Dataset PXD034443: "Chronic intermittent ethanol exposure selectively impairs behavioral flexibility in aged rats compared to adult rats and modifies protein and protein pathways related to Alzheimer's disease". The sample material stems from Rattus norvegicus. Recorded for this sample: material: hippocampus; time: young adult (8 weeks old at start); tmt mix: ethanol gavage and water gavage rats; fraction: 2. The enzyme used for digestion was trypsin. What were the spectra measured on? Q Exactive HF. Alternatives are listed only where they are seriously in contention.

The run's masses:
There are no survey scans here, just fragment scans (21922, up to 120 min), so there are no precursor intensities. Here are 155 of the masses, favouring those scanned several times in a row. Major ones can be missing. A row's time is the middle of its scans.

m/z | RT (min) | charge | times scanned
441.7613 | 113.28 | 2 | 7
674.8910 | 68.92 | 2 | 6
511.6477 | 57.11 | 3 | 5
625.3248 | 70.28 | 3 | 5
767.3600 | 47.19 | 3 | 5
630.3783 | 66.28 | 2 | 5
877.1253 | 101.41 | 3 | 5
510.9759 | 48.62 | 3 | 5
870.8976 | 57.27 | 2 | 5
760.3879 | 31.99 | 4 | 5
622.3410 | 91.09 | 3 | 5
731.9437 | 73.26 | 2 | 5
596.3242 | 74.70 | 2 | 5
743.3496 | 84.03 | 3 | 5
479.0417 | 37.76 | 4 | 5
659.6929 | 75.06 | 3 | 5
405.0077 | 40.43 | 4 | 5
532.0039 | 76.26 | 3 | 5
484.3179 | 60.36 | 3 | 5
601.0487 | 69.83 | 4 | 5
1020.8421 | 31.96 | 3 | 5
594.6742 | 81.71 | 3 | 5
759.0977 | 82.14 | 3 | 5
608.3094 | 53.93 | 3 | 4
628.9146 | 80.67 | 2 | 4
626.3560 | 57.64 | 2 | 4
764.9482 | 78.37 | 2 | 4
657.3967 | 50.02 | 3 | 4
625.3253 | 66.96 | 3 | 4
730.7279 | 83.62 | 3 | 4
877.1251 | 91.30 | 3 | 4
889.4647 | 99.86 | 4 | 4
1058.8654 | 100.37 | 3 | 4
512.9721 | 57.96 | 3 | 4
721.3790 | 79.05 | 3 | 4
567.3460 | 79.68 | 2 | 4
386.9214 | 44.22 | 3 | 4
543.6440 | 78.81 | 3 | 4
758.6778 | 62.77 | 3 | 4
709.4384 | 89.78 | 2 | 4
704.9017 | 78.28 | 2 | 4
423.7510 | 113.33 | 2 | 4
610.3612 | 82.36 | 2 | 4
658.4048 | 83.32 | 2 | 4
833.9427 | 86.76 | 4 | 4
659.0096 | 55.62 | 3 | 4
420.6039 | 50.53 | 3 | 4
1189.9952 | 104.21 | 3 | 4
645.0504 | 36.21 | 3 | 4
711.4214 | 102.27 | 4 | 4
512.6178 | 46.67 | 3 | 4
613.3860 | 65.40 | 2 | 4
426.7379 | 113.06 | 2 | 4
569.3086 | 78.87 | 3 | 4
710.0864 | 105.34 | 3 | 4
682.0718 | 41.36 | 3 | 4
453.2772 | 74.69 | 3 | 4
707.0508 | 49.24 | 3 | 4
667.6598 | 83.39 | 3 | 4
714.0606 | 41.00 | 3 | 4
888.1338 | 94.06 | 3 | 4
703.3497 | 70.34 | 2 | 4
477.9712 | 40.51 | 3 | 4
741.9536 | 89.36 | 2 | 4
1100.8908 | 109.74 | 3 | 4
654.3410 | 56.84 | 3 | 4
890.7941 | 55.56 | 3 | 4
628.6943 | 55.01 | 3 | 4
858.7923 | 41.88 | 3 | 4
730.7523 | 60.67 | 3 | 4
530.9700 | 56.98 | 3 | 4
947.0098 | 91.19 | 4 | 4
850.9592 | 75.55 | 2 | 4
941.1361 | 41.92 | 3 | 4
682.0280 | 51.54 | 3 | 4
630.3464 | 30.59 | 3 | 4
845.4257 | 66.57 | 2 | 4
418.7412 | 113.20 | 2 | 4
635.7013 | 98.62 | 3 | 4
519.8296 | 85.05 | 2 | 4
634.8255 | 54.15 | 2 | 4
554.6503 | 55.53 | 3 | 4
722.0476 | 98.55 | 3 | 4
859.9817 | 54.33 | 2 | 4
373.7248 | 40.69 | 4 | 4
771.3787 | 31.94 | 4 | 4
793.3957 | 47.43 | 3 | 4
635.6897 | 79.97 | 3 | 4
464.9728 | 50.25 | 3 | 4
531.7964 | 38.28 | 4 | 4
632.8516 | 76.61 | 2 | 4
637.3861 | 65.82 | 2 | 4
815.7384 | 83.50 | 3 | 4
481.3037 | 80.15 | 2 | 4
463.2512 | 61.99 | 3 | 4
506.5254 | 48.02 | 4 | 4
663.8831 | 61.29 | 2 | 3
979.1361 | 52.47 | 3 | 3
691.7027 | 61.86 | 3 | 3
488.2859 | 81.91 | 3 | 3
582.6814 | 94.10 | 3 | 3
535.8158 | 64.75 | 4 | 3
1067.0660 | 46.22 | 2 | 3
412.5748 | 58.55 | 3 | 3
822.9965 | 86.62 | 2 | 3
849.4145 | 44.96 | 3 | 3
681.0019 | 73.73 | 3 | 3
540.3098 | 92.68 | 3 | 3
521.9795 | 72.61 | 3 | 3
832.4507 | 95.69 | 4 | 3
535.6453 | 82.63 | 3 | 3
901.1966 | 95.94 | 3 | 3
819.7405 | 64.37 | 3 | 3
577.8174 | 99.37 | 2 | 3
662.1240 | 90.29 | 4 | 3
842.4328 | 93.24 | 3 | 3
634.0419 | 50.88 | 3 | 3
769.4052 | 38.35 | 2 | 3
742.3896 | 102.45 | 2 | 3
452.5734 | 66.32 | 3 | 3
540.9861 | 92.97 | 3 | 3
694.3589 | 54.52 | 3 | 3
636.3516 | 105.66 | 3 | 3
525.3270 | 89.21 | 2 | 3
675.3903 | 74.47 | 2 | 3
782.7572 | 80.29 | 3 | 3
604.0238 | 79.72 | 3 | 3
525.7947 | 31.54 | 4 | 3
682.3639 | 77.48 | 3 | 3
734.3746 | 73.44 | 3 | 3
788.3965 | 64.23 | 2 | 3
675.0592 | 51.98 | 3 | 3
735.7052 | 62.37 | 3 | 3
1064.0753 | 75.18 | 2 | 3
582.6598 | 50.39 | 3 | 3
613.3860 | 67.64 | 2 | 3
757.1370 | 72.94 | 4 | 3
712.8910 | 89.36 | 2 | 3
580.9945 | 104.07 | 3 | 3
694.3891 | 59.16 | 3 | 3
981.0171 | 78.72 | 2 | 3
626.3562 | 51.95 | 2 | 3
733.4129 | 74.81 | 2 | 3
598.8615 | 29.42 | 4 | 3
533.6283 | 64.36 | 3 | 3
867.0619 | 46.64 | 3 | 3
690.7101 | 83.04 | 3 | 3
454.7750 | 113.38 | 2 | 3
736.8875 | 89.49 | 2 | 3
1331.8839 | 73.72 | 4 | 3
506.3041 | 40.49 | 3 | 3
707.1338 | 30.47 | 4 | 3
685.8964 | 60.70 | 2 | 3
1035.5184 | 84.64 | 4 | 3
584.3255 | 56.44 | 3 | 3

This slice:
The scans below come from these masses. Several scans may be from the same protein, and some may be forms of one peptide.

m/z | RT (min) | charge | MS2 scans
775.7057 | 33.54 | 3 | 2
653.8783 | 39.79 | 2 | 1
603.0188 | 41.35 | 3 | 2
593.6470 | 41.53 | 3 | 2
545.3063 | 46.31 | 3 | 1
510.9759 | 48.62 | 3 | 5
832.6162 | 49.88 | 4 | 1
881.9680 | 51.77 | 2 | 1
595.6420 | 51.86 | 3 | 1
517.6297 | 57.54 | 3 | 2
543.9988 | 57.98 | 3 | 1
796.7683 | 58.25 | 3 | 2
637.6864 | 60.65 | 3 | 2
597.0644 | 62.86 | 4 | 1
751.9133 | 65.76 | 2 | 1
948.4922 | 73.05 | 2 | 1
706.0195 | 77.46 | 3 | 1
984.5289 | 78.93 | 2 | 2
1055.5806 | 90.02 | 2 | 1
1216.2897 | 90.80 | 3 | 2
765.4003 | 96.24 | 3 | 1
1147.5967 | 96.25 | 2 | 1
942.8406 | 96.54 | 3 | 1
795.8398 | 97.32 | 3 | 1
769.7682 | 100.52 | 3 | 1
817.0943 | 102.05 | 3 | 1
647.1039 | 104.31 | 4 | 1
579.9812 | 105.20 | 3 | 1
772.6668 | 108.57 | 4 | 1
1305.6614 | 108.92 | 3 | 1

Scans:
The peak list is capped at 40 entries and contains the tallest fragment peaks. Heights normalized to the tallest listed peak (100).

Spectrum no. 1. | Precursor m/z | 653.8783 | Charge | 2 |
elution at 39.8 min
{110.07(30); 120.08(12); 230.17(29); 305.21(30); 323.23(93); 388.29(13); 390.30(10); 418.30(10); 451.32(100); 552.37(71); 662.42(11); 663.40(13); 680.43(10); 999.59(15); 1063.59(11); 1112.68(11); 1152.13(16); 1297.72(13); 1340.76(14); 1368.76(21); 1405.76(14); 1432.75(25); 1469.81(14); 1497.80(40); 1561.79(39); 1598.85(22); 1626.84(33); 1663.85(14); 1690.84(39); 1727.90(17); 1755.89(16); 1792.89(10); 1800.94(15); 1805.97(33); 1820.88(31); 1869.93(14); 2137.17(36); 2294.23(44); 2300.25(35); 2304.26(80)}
Potential peptides: none found

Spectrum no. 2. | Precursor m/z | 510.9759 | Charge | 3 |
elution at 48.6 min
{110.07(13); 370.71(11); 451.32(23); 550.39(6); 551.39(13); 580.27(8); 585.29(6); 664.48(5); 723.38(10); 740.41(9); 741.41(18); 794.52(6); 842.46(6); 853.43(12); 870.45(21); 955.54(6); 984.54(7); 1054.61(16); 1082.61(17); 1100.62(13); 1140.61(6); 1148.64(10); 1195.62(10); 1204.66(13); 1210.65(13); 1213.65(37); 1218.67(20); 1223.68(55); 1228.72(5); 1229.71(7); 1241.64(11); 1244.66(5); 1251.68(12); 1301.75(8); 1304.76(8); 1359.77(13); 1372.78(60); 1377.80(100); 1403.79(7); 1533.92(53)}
Potential peptides:
- (tmtpro)-RYDEIVK(tmtpro) (high)
Protein: Elongation factor 1-alpha 2 (Eef1a2, P62632)
Peak assignments:
y1	451.32
y2	550.39

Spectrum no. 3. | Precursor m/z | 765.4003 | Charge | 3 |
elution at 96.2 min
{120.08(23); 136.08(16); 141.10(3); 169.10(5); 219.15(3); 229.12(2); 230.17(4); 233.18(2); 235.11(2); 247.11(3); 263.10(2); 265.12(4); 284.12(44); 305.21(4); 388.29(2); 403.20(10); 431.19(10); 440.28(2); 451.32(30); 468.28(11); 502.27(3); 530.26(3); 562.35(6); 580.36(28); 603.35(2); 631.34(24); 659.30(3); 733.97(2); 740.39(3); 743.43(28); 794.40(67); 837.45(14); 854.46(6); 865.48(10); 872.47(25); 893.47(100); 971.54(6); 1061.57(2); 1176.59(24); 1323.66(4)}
Potential peptides:
- (tmtpro)-YYYVPADFVEYEK(tmtpro) (very high)
Protein: Phosphorylase b kinase regulatory subunit (Phkb, A0A8I5Y5Q0)
Peak assignments:
imm(F)	120.08
imm(Y)	136.08
internal-PA-CO	141.10
internal-PA	169.10
internal-VE	229.12
internal-DF-CO	235.11
internal-DF	263.10
internal-PAD	284.12
cleaved tag	305.21
internal-PADF	431.19
a1	440.28
y1	451.32
b1	468.28
internal-PADFV	530.26
y2-H2O	562.35
y2	580.36
a2	603.35
b2	631.34
internal-PADFVE	659.30
y3	743.43
b3	794.40
y4-H2O	854.46
a4	865.48
y4	872.47
b4	893.47
y5	971.54
b6	1061.57
b7	1176.59
b8	1323.66

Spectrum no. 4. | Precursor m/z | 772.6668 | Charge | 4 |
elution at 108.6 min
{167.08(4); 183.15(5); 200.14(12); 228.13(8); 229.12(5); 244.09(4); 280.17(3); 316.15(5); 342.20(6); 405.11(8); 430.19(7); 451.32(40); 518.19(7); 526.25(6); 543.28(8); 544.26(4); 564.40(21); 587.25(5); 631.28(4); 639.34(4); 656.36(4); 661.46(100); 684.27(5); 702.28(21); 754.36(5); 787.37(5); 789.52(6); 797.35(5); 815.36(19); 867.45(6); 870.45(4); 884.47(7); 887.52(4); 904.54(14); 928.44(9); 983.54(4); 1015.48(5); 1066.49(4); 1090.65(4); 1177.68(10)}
Potential peptides:
- NLSDLIDLVPSLC(cam)EDLLSSVDQPLK(tmtpro) (very high)
Protein: F-actin-capping protein subunit beta (Capzb, Q5XI32)
Peak assignments:
a2	200.14
b2	228.13
internal-DL	229.12
internal-DQ	244.09
internal-LSD	316.15
internal-DLI	342.20
internal-C(cam)ED	405.11
b4	430.19
y1	451.32
internal-LC(cam)ED	518.19
b5-NH3	526.25
b5	543.28
y2	564.40
internal-PSLC(cam)E	587.25
b6-NH3	639.34
b6	656.36
y3	661.46
internal-PSLC(cam)ED	702.28
b7-NH3	754.36
y4	789.52
b8-NH3	867.45
b8	884.47
y5-NH3	887.52
y5	904.54
b9	983.54
y7	1090.65
y8	1177.68

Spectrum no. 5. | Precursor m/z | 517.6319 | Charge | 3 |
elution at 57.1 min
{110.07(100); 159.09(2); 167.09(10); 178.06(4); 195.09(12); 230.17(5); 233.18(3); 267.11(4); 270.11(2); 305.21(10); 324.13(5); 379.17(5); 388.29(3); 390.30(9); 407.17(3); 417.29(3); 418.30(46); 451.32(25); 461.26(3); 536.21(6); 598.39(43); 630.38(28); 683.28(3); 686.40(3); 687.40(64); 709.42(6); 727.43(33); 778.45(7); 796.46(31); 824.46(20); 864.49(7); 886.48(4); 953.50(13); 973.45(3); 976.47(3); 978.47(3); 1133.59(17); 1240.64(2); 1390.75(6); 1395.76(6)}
Potential peptides:
- (tmtpro)-LPDGHEFK(tmtpro) (very high)
Protein: Galectin-1 (Lgals1, P11762)
Peak assignments:
imm(H)	110.07
internal-GH-CO	167.09
internal-GH	195.09
internal-HE	267.11
internal-PDG	270.11
cleaved tag	305.21
internal-GHE	324.13
a1	390.30
internal-PDGH	407.17
b1	418.30
y1	451.32
y5^2	461.26
internal-PDGHE	536.21
y2	598.39
b3	630.38
internal-PDGHEF	683.28
b4	687.40
y3-H2O	709.42
y3	727.43
a5	796.46
b5	824.46
y4	864.49
b6	953.50
y7	1133.59

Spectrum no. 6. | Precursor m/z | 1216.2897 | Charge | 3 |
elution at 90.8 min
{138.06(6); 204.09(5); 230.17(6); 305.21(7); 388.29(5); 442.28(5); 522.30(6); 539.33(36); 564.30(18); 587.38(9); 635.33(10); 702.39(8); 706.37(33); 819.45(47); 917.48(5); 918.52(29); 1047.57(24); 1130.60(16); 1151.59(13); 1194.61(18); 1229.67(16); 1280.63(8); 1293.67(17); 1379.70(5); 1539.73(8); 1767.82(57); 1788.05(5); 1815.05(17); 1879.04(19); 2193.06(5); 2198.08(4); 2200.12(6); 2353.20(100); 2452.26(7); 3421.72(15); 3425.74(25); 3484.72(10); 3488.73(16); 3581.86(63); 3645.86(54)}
Potential peptides:
- (tmtpro)-SGDAAIVEM(ox)VPGK(tmtpro)PMC(cam)VESFSQYPPLGR (very high)
Protein: Elongation factor 1-alpha 2 (Eef1a2, P62632)
Peak assignments:
cleaved tag	305.21
y4	442.28
y5-NH3	522.30
y5	539.33
b3	564.30
internal-PGK(tmtpro)	587.38
b4	635.33
y6	702.39
b5	706.37
b6	819.45
y8	917.48
b7	918.52
b8	1047.57
b9-CH4SO	1130.60
y10	1151.59
b9	1194.61
b10-CH4SO	1229.67
y11	1280.63
b10	1293.67
y12	1379.70
y13	1539.73
y15	1767.82
y16	2200.12

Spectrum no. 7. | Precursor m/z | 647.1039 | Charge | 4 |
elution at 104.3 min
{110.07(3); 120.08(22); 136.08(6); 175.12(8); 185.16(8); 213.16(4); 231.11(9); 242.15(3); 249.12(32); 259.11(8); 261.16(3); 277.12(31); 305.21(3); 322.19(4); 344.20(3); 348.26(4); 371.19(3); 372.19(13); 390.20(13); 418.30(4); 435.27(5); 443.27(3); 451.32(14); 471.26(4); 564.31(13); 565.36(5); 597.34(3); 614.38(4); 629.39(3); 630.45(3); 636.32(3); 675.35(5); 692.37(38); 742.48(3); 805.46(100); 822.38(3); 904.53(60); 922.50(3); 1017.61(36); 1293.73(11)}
Potential peptides:
- (tmtpro)-SEDADSGQEPLFTILINK(tmtpro) (low)
Protein: Rhotekin (Rtkn, A0A8I6AIK7), if the peptide is right
Peak assignments:
imm(F)	120.08
cleaved tag	305.21
y1	451.32
y2	565.36
b3	636.32
b5	822.38

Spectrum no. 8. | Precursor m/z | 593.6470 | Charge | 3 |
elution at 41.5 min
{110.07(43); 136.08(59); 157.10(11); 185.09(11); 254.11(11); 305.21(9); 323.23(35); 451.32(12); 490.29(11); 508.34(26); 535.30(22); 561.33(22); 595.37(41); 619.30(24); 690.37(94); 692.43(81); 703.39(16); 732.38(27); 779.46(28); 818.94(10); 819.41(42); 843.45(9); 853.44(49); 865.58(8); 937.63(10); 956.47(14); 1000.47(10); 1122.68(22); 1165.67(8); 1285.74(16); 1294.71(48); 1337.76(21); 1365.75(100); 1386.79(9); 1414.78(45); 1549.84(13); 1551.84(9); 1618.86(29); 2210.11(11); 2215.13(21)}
Potential peptides:
- (tmtpro)-ANAEYM(ox)SPSGK(tmtpro) (very high)
Protein: Metaxin 2 (Mtx2, A0A8I5ZX94)
Peak assignments:
imm(Y)	136.08
cleaved tag	305.21
y1	451.32
b2	490.29
y2	508.34
b3	561.33
y3	595.37
b4	690.37
y4	692.43
y5	779.46
b5	853.44
b6	1000.47

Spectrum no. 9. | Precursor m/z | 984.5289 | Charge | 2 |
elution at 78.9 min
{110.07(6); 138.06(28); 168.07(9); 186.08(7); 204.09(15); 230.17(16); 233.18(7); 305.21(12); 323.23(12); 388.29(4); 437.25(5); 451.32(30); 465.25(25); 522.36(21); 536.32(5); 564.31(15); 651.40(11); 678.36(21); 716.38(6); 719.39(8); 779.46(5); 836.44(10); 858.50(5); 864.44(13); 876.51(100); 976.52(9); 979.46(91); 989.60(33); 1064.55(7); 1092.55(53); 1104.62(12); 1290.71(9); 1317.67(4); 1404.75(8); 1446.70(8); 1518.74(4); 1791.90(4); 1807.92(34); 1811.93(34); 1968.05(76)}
Potential peptides:
- (tmtpro)-C(cam)VNWDLPQEAK(tmtpro) (very high)
Protein: Phosphatidylinositol 3-kinase catalytic subunit type 3 (Pik3c3, O88763)
Peak assignments:
cleaved tag	305.21
a1	437.25
y1	451.32
b1	465.25
y2	522.36
a2	536.32
b2	564.31
y3	651.40
b3	678.36
y4	779.46
a4	836.44
y5-H2O	858.50
b4	864.44
y5	876.51
b5	979.46
y6	989.60
a6	1064.55
b6	1092.55
y7	1104.62
y8	1290.71
b8	1317.67
y9	1404.75
b9	1446.70
precursor	1968.05

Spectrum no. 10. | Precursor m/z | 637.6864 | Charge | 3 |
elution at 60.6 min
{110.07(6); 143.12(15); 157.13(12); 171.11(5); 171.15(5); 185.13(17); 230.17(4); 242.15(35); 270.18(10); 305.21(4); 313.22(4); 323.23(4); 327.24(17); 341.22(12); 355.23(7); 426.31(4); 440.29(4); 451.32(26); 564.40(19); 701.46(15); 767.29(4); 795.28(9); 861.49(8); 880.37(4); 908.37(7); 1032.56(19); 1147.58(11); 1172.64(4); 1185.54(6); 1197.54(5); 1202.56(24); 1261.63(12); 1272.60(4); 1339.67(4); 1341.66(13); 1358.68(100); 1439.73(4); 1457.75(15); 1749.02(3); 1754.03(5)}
Potential peptides:
- LAGIVVPNDGNC(cam)HLK(tmtpro) (very high)
Protein: Integrin beta (Itgb8, A0ABK0L719)
Peak assignments:
imm(H)	110.07
internal-GI-CO	143.12
a2	157.13
internal-GI	171.11
b2	185.13
b3	242.15
internal-GIV	270.18
cleaved tag	305.21
a4	327.24
internal-AGIV	341.22
b4	355.23
y1	451.32
y2	564.40
y3	701.46
y4	861.49
y6	1032.56
y7	1147.58
y8	1261.63
y9-NH3	1341.66
y9	1358.68
y10-H2O	1439.73
y10	1457.75

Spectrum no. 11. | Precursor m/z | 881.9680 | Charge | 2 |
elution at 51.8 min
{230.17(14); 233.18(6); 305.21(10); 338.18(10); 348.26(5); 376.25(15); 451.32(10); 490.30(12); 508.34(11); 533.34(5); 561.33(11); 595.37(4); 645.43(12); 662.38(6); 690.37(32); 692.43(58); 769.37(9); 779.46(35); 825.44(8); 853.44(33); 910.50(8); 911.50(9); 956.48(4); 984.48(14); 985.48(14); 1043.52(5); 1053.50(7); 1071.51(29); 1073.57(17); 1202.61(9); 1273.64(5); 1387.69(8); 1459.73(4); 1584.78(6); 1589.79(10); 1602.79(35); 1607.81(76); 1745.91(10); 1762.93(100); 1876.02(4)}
Relative to scan 8, this peptide measures about 16.00 Da lighter. The peaks in common include scan 8's b3, b4, b5, y1, y2, y3, y4 and y5. Shifted by that mass: that scan's b6 to 984.48.
Potential peptides:
- (tmtpro)-ANAEYMSPSGK(tmtpro) (very high)
Protein: Metaxin 2 (Mtx2, A0A8I5ZX94)
Peak assignments:
cleaved tag	305.21
a1	348.26
b1	376.25
y1	451.32
b2	490.30
y2	508.34
a3	533.34
b3	561.33
y3	595.37
a4	662.38
b4	690.37
y4	692.43
y5	779.46
a5	825.44
b5	853.44
y6	910.50
y6 iso1	911.50
a6	956.48
b6	984.48
b6 iso1	985.48
a7	1043.52
b7-H2O	1053.50
b7	1071.51
y7	1073.57
y8	1202.61
y9	1273.64
y10	1387.69
precursor	1762.93

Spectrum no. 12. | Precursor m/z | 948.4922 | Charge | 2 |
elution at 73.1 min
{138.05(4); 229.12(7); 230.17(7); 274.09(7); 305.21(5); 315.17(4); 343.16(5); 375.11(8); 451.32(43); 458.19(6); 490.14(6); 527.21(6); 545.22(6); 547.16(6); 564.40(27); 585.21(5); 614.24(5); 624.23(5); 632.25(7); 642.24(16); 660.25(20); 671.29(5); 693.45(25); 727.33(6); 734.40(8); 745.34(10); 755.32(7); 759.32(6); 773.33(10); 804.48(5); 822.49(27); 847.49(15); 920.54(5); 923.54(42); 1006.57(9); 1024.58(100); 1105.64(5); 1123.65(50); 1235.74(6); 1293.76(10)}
Potential peptides:
- IDSDGDGLVTTEELK(tmtpro) (very high)
Protein: Reticulocalbin-1 (Rcn1, D3ZUB0)
Peak assignments:
b2	229.12
cleaved tag	305.21
internal-GDGL	343.16
internal-DSDG	375.11
y1	451.32
y2	564.40
b6-H2O	585.21
a7	632.25
b7-H2O	642.24
b7	660.25
y3	693.45
a8	745.34
b8-H2O	755.32
b8	773.33
y4-H2O	804.48
y4	822.49
y5	923.54
y6-H2O	1006.57
y6	1024.58
y7-H2O	1105.64
y7	1123.65
y9	1293.76

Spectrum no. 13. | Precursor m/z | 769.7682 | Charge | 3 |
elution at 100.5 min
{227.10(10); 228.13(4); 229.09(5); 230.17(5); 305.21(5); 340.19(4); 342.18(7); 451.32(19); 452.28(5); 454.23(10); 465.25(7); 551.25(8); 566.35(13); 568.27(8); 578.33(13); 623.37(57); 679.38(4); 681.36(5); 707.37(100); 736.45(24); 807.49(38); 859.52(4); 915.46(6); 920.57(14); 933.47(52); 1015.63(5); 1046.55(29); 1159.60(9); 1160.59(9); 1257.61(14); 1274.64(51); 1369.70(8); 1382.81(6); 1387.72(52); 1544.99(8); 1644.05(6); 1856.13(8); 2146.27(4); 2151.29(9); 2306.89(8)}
Potential peptides:
- (tmtpro)-C(cam)IEPELNNLIALGDK(tmtpro) (very high)
Protein: Exocyst complex component 1 (Exoc1, A0A8I5ZLJ5)
Peak assignments:
internal-EP	227.10
internal-LN	228.13
internal-NN	229.09
cleaved tag	305.21
internal-IEP	340.19
internal-LNN	342.18
y1	451.32
internal-PELN	454.23
b1	465.25
y2	566.35
internal-PELNN	568.27
b2	578.33
y3	623.37
a3	679.38
internal-PELNNL	681.36
b3	707.37
y4	736.45
y5	807.49
b5-H2O	915.46
y6	920.57
b5	933.47
b6	1046.55
b7	1160.59
b8-NH3	1257.61
b8	1274.64
b9-H2O	1369.70
b9	1387.72

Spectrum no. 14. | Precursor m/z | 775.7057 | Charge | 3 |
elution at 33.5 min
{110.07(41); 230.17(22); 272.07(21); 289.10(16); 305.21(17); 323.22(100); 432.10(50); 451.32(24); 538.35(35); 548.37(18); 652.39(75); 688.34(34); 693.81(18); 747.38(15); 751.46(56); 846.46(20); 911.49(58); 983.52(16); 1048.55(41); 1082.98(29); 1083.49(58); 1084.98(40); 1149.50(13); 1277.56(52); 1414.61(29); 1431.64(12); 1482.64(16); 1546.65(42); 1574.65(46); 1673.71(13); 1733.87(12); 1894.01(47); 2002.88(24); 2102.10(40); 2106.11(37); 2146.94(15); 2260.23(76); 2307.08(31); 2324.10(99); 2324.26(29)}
Potential peptides:
- (tmtpro)-C(cam)Q(-nh3)C(cam)PSASAQHC(cam)VNSK(tmtpro) (low)
- (tmtpro)-C(cam)QC(cam)PSASAQ(-nh3)HC(cam)VNSK(tmtpro) (very low)
These differ only in where the modification sits.
Protein: Integrin beta (Itgb8, A0ABK0L719), if the peptide is right
Peak assignments (first sequence):
imm(H)	110.07
cleaved tag	305.21
y1	451.32
y2	538.35
y3	652.39
y4	751.46
y5	911.49
y6	1048.55
b8	1149.50
b9	1277.56
b10	1414.61
a11	1546.65
b11	1574.65
b12	1673.71

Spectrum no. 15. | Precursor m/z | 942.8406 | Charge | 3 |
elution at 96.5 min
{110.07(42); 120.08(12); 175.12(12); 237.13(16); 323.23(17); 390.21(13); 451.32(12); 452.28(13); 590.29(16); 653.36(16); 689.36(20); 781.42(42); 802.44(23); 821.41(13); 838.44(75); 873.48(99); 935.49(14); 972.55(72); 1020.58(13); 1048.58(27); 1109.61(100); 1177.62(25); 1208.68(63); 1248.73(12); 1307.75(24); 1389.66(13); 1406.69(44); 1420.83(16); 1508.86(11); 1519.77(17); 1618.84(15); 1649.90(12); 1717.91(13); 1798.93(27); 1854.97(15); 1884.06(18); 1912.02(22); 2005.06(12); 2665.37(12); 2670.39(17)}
Potential peptides:
- (tmtpro)-FSNQGPLENDLVVHVALVAESQR (very high)
Protein: Phosphorylase b kinase regulatory subunit (Phkb, A0A8I5Y5Q0)
Peak assignments:
imm(H)	110.07
imm(F)	120.08
y1	175.12
internal-VH	237.13
y3	390.21
b1	452.28
y5	590.29
b3	653.36
y6	689.36
b4	781.42
y7	802.44
b5-NH3	821.41
b5	838.44
y8	873.48
b6	935.49
y9	972.55
a7	1020.58
b7	1048.58
y10	1109.61
b8	1177.62
y11	1208.68
y12	1307.75
b10-NH3	1389.66
b10	1406.69
y13	1420.83
b11	1519.77
b12	1618.84
y15	1649.90
b13	1717.91
b14	1854.97

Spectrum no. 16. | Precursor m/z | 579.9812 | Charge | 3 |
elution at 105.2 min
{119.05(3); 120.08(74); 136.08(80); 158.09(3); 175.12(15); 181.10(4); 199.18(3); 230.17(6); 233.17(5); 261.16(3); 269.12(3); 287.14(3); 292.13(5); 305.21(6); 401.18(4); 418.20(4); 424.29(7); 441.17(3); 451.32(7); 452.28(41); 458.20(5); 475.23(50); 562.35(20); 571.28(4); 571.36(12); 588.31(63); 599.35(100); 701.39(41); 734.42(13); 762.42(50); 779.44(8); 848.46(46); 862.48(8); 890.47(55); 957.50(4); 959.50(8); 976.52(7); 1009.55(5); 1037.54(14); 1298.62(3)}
Potential peptides:
- (tmtpro)-FFYQFLLGNER (very high)
Protein: Vacuolar protein sorting-associated protein 52 homolog (Vps52, O55166)
Peak assignments:
imm(F)	120.08
imm(Y)	136.08
y1-NH3	158.09
y1	175.12
internal-FL-CO	233.17
internal-FL	261.16
y2-NH3	287.14
internal-YQ	292.13
cleaved tag	305.21
y3-NH3	401.18
y3	418.20
a1	424.29
b1	452.28
y4-NH3	458.20
y4	475.23
y5-NH3	571.28
a2	571.36
y5	588.31
b2	599.35
y6	701.39
a3	734.42
b3	762.42
y7	848.46
a4	862.48
b4	890.47
y8-NH3	959.50
y8	976.52
a5	1009.55
b5	1037.54

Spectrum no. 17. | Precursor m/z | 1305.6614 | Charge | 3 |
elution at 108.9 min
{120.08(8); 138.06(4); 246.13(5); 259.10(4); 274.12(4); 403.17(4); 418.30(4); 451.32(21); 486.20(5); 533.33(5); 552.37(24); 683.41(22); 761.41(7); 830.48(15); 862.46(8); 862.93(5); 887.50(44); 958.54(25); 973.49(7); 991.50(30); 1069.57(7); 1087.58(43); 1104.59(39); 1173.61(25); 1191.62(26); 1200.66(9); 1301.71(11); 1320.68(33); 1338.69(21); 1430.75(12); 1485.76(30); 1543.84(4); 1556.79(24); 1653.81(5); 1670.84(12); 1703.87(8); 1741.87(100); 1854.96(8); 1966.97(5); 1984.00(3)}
Potential peptides:
- (tmtpro)-LDNNTELSFFANALEEVC(cam)IETIEAGFMTK(tmtpro) (very high)
Protein: Isocitrate dehydrogenase [NADP] cytoplasmic (Idh1, P41562)
Peak assignments:
imm(F)	120.08
internal-C(cam)I-CO	246.13
internal-C(cam)I	274.12
internal-C(cam)IE	403.17
b1	418.30
y1	451.32
b2	533.33
y2	552.37
y3	683.41
b4	761.41
y4	830.48
b5	862.46
y5	887.50
y6	958.54
b6-H2O	973.49
b6	991.50
y7-H2O	1069.57
y7	1087.58
b7	1104.59
b8-H2O	1173.61
b8	1191.62
y8	1200.66
y9	1301.71
b9-H2O	1320.68
b9	1338.69
y10	1430.75
b10	1485.76
y11	1543.84
b11	1556.79
b12-NH3	1653.81
b12	1670.84
y12	1703.87
b13	1741.87
b14	1854.96
b15-NH3	1966.97
b15	1984.00

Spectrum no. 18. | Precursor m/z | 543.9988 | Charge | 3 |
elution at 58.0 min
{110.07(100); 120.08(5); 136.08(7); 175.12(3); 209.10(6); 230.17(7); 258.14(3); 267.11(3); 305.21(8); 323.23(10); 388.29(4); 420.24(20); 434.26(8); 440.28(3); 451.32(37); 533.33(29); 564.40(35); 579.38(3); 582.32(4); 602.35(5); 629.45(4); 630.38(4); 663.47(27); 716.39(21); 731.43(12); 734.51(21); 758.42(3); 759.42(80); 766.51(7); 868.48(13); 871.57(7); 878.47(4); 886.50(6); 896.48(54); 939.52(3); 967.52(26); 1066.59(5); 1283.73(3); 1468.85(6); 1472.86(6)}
Potential peptides:
- (tmtpro)-DLPEHAVLK(tmtpro) (very high)
Protein: Heterogeneous nuclear ribonucleoprotein U (Hnrnpu, Q6IMY8)
Peak assignments:
imm(H)	110.07
internal-HA	209.10
internal-EH	267.11
cleaved tag	305.21
b1	420.24
y1	451.32
b2	533.33
y2	564.40
b3	630.38
y3	663.47
a4	731.43
y4	734.51
b4	759.42
a5	868.48
y5	871.57
b5-H2O	878.47
b5	896.48
a6	939.52
b6	967.52
b7	1066.59

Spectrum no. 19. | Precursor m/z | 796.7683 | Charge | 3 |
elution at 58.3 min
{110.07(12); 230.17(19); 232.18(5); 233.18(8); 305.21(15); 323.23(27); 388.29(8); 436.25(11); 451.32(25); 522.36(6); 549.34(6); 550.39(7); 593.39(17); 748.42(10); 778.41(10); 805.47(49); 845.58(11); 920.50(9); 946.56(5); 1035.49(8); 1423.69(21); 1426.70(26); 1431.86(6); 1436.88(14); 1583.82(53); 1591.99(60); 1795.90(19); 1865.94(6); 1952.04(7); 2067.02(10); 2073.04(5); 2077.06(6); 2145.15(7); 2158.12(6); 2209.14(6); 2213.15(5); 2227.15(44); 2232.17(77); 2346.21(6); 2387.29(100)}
Potential peptides:
- (tmtpro)-MLGGDEEK(tmtpro)DPDAAK(tmtpro) (very high)
Protein: Complexin-1 (Cplx1, P63041)
Peak assignments:
cleaved tag	305.21
b1	436.25
y1	451.32
y2	522.36
b2	549.34
y3	593.39
b5	778.41
y5	805.47
y6	920.50
b9	1583.82
b11	1795.90

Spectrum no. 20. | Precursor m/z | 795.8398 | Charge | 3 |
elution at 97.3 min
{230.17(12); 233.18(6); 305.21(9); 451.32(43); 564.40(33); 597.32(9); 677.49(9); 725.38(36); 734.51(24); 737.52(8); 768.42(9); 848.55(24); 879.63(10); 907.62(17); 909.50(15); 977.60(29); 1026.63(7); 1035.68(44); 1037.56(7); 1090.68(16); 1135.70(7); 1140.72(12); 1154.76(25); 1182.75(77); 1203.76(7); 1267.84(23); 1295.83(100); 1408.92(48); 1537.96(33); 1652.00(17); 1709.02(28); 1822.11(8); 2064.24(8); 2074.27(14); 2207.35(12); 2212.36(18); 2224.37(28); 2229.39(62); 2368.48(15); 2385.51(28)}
Potential peptides:
- (tmtpro)-K(tmtpro)GIQFLIENGLLK(tmtpro) (very high)
Protein: Cytohesin-1 (Cyth1, P97694)
Peak assignments:
cleaved tag	305.21
y1	451.32
y2	564.40
y3	677.49
y4	734.51
b1	737.52
y5	848.55
a3	879.63
b3	907.62
y6	977.60
b4	1035.68
y7	1090.68
a5	1154.76
b5	1182.75
y8	1203.76
a6	1267.84
b6	1295.83
b7	1408.92
b8	1537.96
b9	1652.00
b10	1709.02
b11	1822.11
precursor	2385.51

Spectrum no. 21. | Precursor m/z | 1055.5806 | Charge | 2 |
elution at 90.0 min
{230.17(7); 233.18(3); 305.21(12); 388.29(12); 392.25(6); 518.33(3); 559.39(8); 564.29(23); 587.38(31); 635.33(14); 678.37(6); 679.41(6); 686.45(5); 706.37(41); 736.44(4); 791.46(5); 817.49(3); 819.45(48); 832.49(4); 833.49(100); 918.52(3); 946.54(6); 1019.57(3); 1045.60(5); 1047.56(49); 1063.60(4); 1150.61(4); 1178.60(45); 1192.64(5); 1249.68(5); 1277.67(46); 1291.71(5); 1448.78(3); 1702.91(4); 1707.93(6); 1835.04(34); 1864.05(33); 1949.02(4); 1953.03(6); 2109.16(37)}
Against scan 6, this peptide measures about 1536.70 Da lighter. Shared peaks include that scan's b3, b4, b5, b6, b7 and b8.
Potential peptides:
- (tmtpro)-SGDAAIVEMVPGK(tmtpro)PM (very high)
Protein: Elongation factor 1-alpha 2 (Eef1a2, P62632)
Peak assignments:
cleaved tag	305.21
b1	392.25
b3	564.29
internal-PGK(tmtpro)	587.38
b4	635.33
a5	678.37
y3	679.41
internal-VPGK(tmtpro)	686.45
b5	706.37
y4	736.44
a6	791.46
b6	819.45
y5	833.49
b7	918.52
a8	1019.57
b8	1047.56
y7	1063.60
a9	1150.61
b9	1178.60
y8	1192.64
a10	1249.68
b10	1277.67
y9	1291.71
b13	1864.05

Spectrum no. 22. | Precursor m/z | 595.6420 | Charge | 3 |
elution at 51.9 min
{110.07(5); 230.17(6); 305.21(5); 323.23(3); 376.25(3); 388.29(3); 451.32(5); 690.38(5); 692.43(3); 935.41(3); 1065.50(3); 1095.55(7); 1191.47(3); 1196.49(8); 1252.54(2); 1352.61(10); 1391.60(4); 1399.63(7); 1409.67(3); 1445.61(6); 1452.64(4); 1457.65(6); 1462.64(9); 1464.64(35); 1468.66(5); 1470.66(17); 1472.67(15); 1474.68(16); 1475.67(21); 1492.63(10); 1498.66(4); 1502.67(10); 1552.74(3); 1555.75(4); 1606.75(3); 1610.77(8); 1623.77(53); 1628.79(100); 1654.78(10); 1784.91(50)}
Potential peptides: no confident match

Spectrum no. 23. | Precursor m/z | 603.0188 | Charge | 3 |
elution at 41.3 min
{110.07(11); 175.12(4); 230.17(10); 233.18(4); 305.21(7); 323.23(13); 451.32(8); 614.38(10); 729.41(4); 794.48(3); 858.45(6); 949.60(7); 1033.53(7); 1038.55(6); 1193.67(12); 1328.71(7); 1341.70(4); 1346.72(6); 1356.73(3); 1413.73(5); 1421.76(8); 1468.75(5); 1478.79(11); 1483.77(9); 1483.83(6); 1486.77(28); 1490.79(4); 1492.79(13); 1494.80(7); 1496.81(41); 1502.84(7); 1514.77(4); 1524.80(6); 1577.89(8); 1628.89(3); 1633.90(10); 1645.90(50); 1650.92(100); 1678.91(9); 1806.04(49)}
Potential peptides:
- (tmtpro)-PK(tmtpro)DEDYK(tmtpro) (moderate)
Protein: Heterogeneous nuclear ribonucleoprotein U (Hnrnpu, Q6IMY8), if the peptide is right
Peak assignments:
cleaved tag	305.21
y1	451.32
y2	614.38
y3	729.41
y4	858.45
b3	949.60
b5	1193.67
b6	1356.73

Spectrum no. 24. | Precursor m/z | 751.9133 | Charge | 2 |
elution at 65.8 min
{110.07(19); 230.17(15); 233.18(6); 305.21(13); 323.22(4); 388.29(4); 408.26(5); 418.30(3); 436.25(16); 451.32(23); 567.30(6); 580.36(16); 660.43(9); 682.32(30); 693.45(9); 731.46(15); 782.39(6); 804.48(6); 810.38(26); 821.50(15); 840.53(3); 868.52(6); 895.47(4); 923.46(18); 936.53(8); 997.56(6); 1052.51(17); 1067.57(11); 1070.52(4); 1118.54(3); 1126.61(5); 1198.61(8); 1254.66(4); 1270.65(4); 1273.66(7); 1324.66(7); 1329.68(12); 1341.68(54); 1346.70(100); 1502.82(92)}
Potential peptides:
- (tmtpro)-MMDQIEK(tmtpro) (very high)
Protein: RAB guanine nucleotide exchange factor 1 (Rabgef1, A0A8I6ABA8)
Peak assignments:
cleaved tag	305.21
a1	408.26
b1	436.25
y1	451.32
b2	567.30
y2	580.36
b3	682.32
y3	693.45
a4	782.39
y4-NH3	804.48
b4	810.38
y4	821.50
a5	895.47
b5	923.46
y5	936.53
b6	1052.51
y6	1067.57
precursor	1502.82

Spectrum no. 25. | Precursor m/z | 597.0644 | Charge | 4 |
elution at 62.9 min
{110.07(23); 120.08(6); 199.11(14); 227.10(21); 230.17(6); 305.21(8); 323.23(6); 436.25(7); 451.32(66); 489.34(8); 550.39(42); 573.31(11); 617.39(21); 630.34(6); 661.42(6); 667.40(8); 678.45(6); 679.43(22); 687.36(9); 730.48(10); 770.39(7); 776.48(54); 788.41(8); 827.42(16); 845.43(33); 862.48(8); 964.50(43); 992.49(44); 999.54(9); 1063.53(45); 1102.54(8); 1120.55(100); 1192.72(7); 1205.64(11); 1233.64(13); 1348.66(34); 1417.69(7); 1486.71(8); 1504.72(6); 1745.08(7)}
Potential peptides:
- (tmtpro)-MHGGTGFAGIDSSSPEVK(tmtpro) (very high)
Protein: Poly(rC) binding protein 1 (Pcbp1, A0A8I6AH91)
Peak assignments:
imm(H)	110.07
imm(F)	120.08
internal-PE-CO	199.11
internal-PE	227.10
cleaved tag	305.21
b1	436.25
y1	451.32
y2	550.39
b2	573.31
b3	630.34
y3-H2O	661.42
y3	679.43
b4	687.36
b5-H2O	770.39
y4	776.48
b5	788.41
b6-H2O	827.42
b6	845.43
a7	964.50
b7	992.49
b8	1063.53
b9-H2O	1102.54
b9	1120.55
a10	1205.64
b10	1233.64
b11	1348.66
b12-H2O	1417.69
b13-H2O	1504.72

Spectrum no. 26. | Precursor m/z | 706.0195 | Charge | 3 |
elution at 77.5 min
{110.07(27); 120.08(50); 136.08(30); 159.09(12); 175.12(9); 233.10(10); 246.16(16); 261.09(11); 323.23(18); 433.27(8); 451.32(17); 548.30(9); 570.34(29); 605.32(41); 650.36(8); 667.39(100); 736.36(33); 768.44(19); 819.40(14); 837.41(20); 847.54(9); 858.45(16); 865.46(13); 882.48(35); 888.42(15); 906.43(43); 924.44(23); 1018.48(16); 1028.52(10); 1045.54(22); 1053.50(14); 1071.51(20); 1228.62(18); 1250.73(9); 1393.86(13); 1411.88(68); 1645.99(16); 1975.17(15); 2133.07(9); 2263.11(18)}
Potential peptides:
- (tmtpro)-QDGMTSFYNTPPLGQR (very high)
Protein: Phosphorylase b kinase regulatory subunit (Phkb, A0A8I5Y5Q0)
Peak assignments:
imm(F)	120.08
imm(Y)	136.08
y1	175.12
internal-MT	233.10
b1	433.27
b2	548.30
y5	570.34
b3	605.32
y6-NH3	650.36
y6	667.39
b4	736.36
y7	768.44
b5-H2O	819.40
b5	837.41
y8-NH3	865.46
y8	882.48
b6-H2O	906.43
b6	924.44
y9-NH3	1028.52
y9	1045.54
b7-H2O	1053.50
b7	1071.51

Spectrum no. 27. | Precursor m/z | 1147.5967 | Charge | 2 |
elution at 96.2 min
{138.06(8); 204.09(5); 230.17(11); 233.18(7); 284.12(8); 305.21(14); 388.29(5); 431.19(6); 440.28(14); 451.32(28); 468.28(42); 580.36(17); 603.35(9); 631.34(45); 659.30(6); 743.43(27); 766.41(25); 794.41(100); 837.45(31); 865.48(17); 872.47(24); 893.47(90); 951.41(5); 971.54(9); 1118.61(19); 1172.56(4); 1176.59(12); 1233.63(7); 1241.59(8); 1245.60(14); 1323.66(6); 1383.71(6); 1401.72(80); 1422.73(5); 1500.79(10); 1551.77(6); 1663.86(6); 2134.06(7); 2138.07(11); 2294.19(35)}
Same neutral mass as scan 3, in a different charge state and at about the same time. The peaks in common include that scan's b4, b7, b8, y1, y2, y3, y4 and y5.
Potential peptides:
- (tmtpro)-YYYVPADFVEYEK(tmtpro) (very high)
Protein: Phosphorylase b kinase regulatory subunit (Phkb, A0A8I5Y5Q0)
Peak assignments:
internal-PAD	284.12
cleaved tag	305.21
internal-PADF	431.19
a1	440.28
y1	451.32
b1	468.28
y2	580.36
a2	603.35
b2	631.34
internal-PADFVE	659.30
y3	743.43
a3	766.41
b3	794.41
a4	865.48
y4	872.47
b4	893.47
y5	971.54
y6	1118.61
b7	1176.59
y7	1233.63
b8	1323.66
y9-H2O	1383.71
y9	1401.72
b9	1422.73
y10	1500.79
b10	1551.77
y11	1663.86
precursor	2294.19

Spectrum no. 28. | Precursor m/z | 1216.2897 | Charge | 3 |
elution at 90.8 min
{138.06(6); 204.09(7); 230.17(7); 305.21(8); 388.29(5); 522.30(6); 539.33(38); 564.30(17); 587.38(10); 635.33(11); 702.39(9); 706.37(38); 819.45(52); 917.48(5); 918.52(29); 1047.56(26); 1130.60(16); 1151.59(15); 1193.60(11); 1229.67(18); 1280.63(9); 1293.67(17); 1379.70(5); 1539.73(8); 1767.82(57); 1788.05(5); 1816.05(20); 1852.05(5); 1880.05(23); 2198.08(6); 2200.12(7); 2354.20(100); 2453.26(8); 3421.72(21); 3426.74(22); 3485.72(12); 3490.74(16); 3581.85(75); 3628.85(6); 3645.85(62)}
The same precursor as scan 6 and at about the same time. Shared peaks include scan 6's y6, y8, y10, y11, y12, y13, y15 and y16.
Potential peptides:
- (tmtpro)-SGDAAIVEM(ox)VPGK(tmtpro)PMC(cam)VESFSQYPPLGR (very high)
Protein: Elongation factor 1-alpha 2 (Eef1a2, P62632)
Peak assignments:
cleaved tag	305.21
y5-NH3	522.30
y5	539.33
b3	564.30
internal-PGK(tmtpro)	587.38
b4	635.33
y6	702.39
b5	706.37
b6	819.45
y8	917.48
b7	918.52
b8	1047.56
b9-CH4SO	1130.60
y10	1151.59
b10-CH4SO	1229.67
y11	1280.63
b10	1293.67
y12	1379.70
y13	1539.73
y15	1767.82
b13-CH4SO	1816.05
a13	1852.05
b13	1880.05
y16	2200.12
y18	2354.20
y19	2453.26

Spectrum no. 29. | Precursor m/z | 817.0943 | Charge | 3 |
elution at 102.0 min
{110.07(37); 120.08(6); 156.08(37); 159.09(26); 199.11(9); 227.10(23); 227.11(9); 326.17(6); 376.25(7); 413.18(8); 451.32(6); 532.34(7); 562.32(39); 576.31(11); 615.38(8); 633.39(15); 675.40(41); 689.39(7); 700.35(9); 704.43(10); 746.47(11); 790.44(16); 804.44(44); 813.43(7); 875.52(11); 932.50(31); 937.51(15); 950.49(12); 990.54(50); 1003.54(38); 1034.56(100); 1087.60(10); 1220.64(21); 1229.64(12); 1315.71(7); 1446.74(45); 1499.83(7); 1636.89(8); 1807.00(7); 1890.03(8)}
Potential peptides:
- (tmtpro)-AGELEQAPEWPFTLSISNR (very high)
Protein: Rhotekin (Rtkn, A0A8I6AIK7)
Peak assignments:
imm(F)	120.08
imm(W)	159.09
internal-PE-CO	199.11
internal-PE	227.10
b1	376.25
internal-PEW	413.18
b3	562.32
y5	576.31
b4	675.40
y6	689.39
y7	790.44
b5	804.44
b6	932.50
y8	937.51
b7	1003.54
y9	1034.56
y10	1220.64
b9	1229.64
y12	1446.74

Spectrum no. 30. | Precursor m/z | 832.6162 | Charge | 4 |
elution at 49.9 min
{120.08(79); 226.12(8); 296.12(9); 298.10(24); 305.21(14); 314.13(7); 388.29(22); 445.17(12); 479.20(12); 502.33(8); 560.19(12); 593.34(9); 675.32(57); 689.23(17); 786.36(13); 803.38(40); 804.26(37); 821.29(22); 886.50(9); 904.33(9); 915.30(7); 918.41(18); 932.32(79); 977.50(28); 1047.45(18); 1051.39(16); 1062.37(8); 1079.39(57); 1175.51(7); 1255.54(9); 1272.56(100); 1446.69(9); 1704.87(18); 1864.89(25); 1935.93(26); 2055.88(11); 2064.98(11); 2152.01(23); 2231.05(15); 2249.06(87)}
Potential peptides:
- C(cam)HFDEDQFPSEAC(cam)K(tmtpro)PQEDQPVC(cam)SGR (very high)
Protein: Integrin beta (Itgb8, A0ABK0L719)
Peak assignments:
imm(F)	120.08
internal-PQ	226.12
internal-PSE-H2O	296.12
b2	298.10
cleaved tag	305.21
internal-PSE	314.13
b3	445.17
y4	479.20
b4	560.19
internal-C(cam)K(tmtpro)	593.34
y6	675.32
b5	689.23
y7-NH3	786.36
y7	803.38
b6	804.26
a7	904.33
b7-NH3	915.30
y8	918.41
b7	932.32
internal-PSEAC(cam)K(tmtpro)	977.50
y9	1047.45
a8	1051.39
b8-NH3	1062.37
b8	1079.39
y10	1175.51
y11-NH3	1255.54
y11	1272.56
y12	1704.87
y13	1864.89
y14	1935.93
b14	2055.88
y15	2064.98
y16	2152.01
y17-H2O	2231.05
y17	2249.06

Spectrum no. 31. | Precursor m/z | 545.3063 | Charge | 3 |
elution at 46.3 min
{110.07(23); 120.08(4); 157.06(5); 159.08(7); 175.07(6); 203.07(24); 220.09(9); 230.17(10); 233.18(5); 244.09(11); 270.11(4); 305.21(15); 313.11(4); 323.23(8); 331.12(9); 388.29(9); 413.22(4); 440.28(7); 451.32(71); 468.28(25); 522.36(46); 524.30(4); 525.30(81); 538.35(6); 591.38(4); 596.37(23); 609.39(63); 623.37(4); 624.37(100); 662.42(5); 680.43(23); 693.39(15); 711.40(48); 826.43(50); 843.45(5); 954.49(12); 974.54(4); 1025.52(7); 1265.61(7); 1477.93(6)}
Potential peptides:
- (tmtpro)-YGVSDQASAK(tmtpro) (very high)
Protein: Rho GTPase-activating protein 21 (Arhgap21, A0A8I6GDA1)
Peak assignments:
internal-AS	159.08
internal-SD-CO	175.07
internal-SD	203.07
internal-DQ	244.09
cleaved tag	305.21
internal-SDQ-H2O	313.11
internal-SDQ	331.12
a1	440.28
y1	451.32
b1	468.28
y2	522.36
b2	525.30
y3-H2O	591.38
a3	596.37
y3	609.39
b3	624.37
y4-H2O	662.42
y4	680.43
b4-H2O	693.39
b4	711.40
b5	826.43
b6	954.49
b7	1025.52

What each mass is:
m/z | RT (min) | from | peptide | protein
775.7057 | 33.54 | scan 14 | (tmtpro)-C(cam)Q(-nh3)C(cam)PSASAQHC(cam)VNSK(tmtpro) (uncertain) | Itgb8, if the peptide is right
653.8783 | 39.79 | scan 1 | unknown | -
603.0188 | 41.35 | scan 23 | (tmtpro)-PK(tmtpro)DEDYK(tmtpro) (uncertain) | Hnrnpu, if the peptide is right
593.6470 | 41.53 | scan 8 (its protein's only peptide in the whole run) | (tmtpro)-ANAEYM(ox)SPSGK(tmtpro) | Mtx2 (rests on one peptide)
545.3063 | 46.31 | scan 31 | (tmtpro)-YGVSDQASAK(tmtpro) | Arhgap21
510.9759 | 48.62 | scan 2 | (tmtpro)-RYDEIVK(tmtpro) | Eef1a2
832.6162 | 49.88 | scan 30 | C(cam)HFDEDQFPSEAC(cam)K(tmtpro)PQEDQPVC(cam)SGR | Itgb8
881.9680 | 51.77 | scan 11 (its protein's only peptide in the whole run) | (tmtpro)-ANAEYMSPSGK(tmtpro) | Mtx2 (rests on one peptide)
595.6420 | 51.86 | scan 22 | unknown | -
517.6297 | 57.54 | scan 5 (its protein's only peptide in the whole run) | (tmtpro)-LPDGHEFK(tmtpro) | Lgals1 (rests on one peptide)
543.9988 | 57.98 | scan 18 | (tmtpro)-DLPEHAVLK(tmtpro) | Hnrnpu
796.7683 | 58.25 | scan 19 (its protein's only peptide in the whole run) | (tmtpro)-MLGGDEEK(tmtpro)DPDAAK(tmtpro) | Cplx1 (rests on one peptide)
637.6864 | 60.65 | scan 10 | LAGIVVPNDGNC(cam)HLK(tmtpro) | Itgb8
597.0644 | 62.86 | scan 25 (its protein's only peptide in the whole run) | (tmtpro)-MHGGTGFAGIDSSSPEVK(tmtpro) | Pcbp1 (rests on one peptide)
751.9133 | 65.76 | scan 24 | (tmtpro)-MMDQIEK(tmtpro) | Rabgef1
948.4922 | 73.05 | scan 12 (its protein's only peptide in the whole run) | IDSDGDGLVTTEELK(tmtpro) | Rcn1 (rests on one peptide)
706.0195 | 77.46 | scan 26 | (tmtpro)-QDGMTSFYNTPPLGQR | Phkb
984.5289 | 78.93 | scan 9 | (tmtpro)-C(cam)VNWDLPQEAK(tmtpro) | Pik3c3
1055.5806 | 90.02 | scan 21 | (tmtpro)-SGDAAIVEMVPGK(tmtpro)PM | Eef1a2
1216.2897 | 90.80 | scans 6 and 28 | (tmtpro)-SGDAAIVEM(ox)VPGK(tmtpro)PMC(cam)VESFSQYPPLGR | Eef1a2
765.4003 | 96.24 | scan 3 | (tmtpro)-YYYVPADFVEYEK(tmtpro) | Phkb
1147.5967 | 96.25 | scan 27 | (tmtpro)-YYYVPADFVEYEK(tmtpro) | Phkb
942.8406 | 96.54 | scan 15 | (tmtpro)-FSNQGPLENDLVVHVALVAESQR | Phkb
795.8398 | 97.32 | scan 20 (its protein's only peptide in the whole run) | (tmtpro)-K(tmtpro)GIQFLIENGLLK(tmtpro) | Cyth1 (rests on one peptide)
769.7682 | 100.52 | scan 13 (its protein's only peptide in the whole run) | (tmtpro)-C(cam)IEPELNNLIALGDK(tmtpro) | Exoc1 (rests on one peptide)
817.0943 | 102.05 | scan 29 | (tmtpro)-AGELEQAPEWPFTLSISNR | Rtkn
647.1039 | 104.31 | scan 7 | (tmtpro)-SEDADSGQEPLFTILINK(tmtpro) (uncertain) | Rtkn, if the peptide is right
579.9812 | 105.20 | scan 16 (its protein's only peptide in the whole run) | (tmtpro)-FFYQFLLGNER | Vps52 (rests on one peptide)
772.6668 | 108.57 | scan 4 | NLSDLIDLVPSLC(cam)EDLLSSVDQPLK(tmtpro) | Capzb
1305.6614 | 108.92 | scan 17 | (tmtpro)-LDNNTELSFFANALEEVC(cam)IETIEAGFMTK(tmtpro) | Idh1

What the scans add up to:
- Scans 2, 6, 21 and 28: 3 peptides of Elongation factor 1-alpha 2 (Eef1a2, P62632). These scans cover residues 166-172 and 396-423 of its 463 residues.
- Scans 3, 15, 26 and 27: 3 peptides of Phosphorylase b kinase regulatory subunit (Phkb, A0A8I5Y5Q0). These scans cover residues 409-421, 483-505 and 1048-1063 of its 1093 residues.
- Scans 10 and 30: 2 peptides of Integrin beta (Itgb8, A0ABK0L719). These scans cover residues 296-310 and 498-522 of its 825 residues. Scan 14 may belong here too.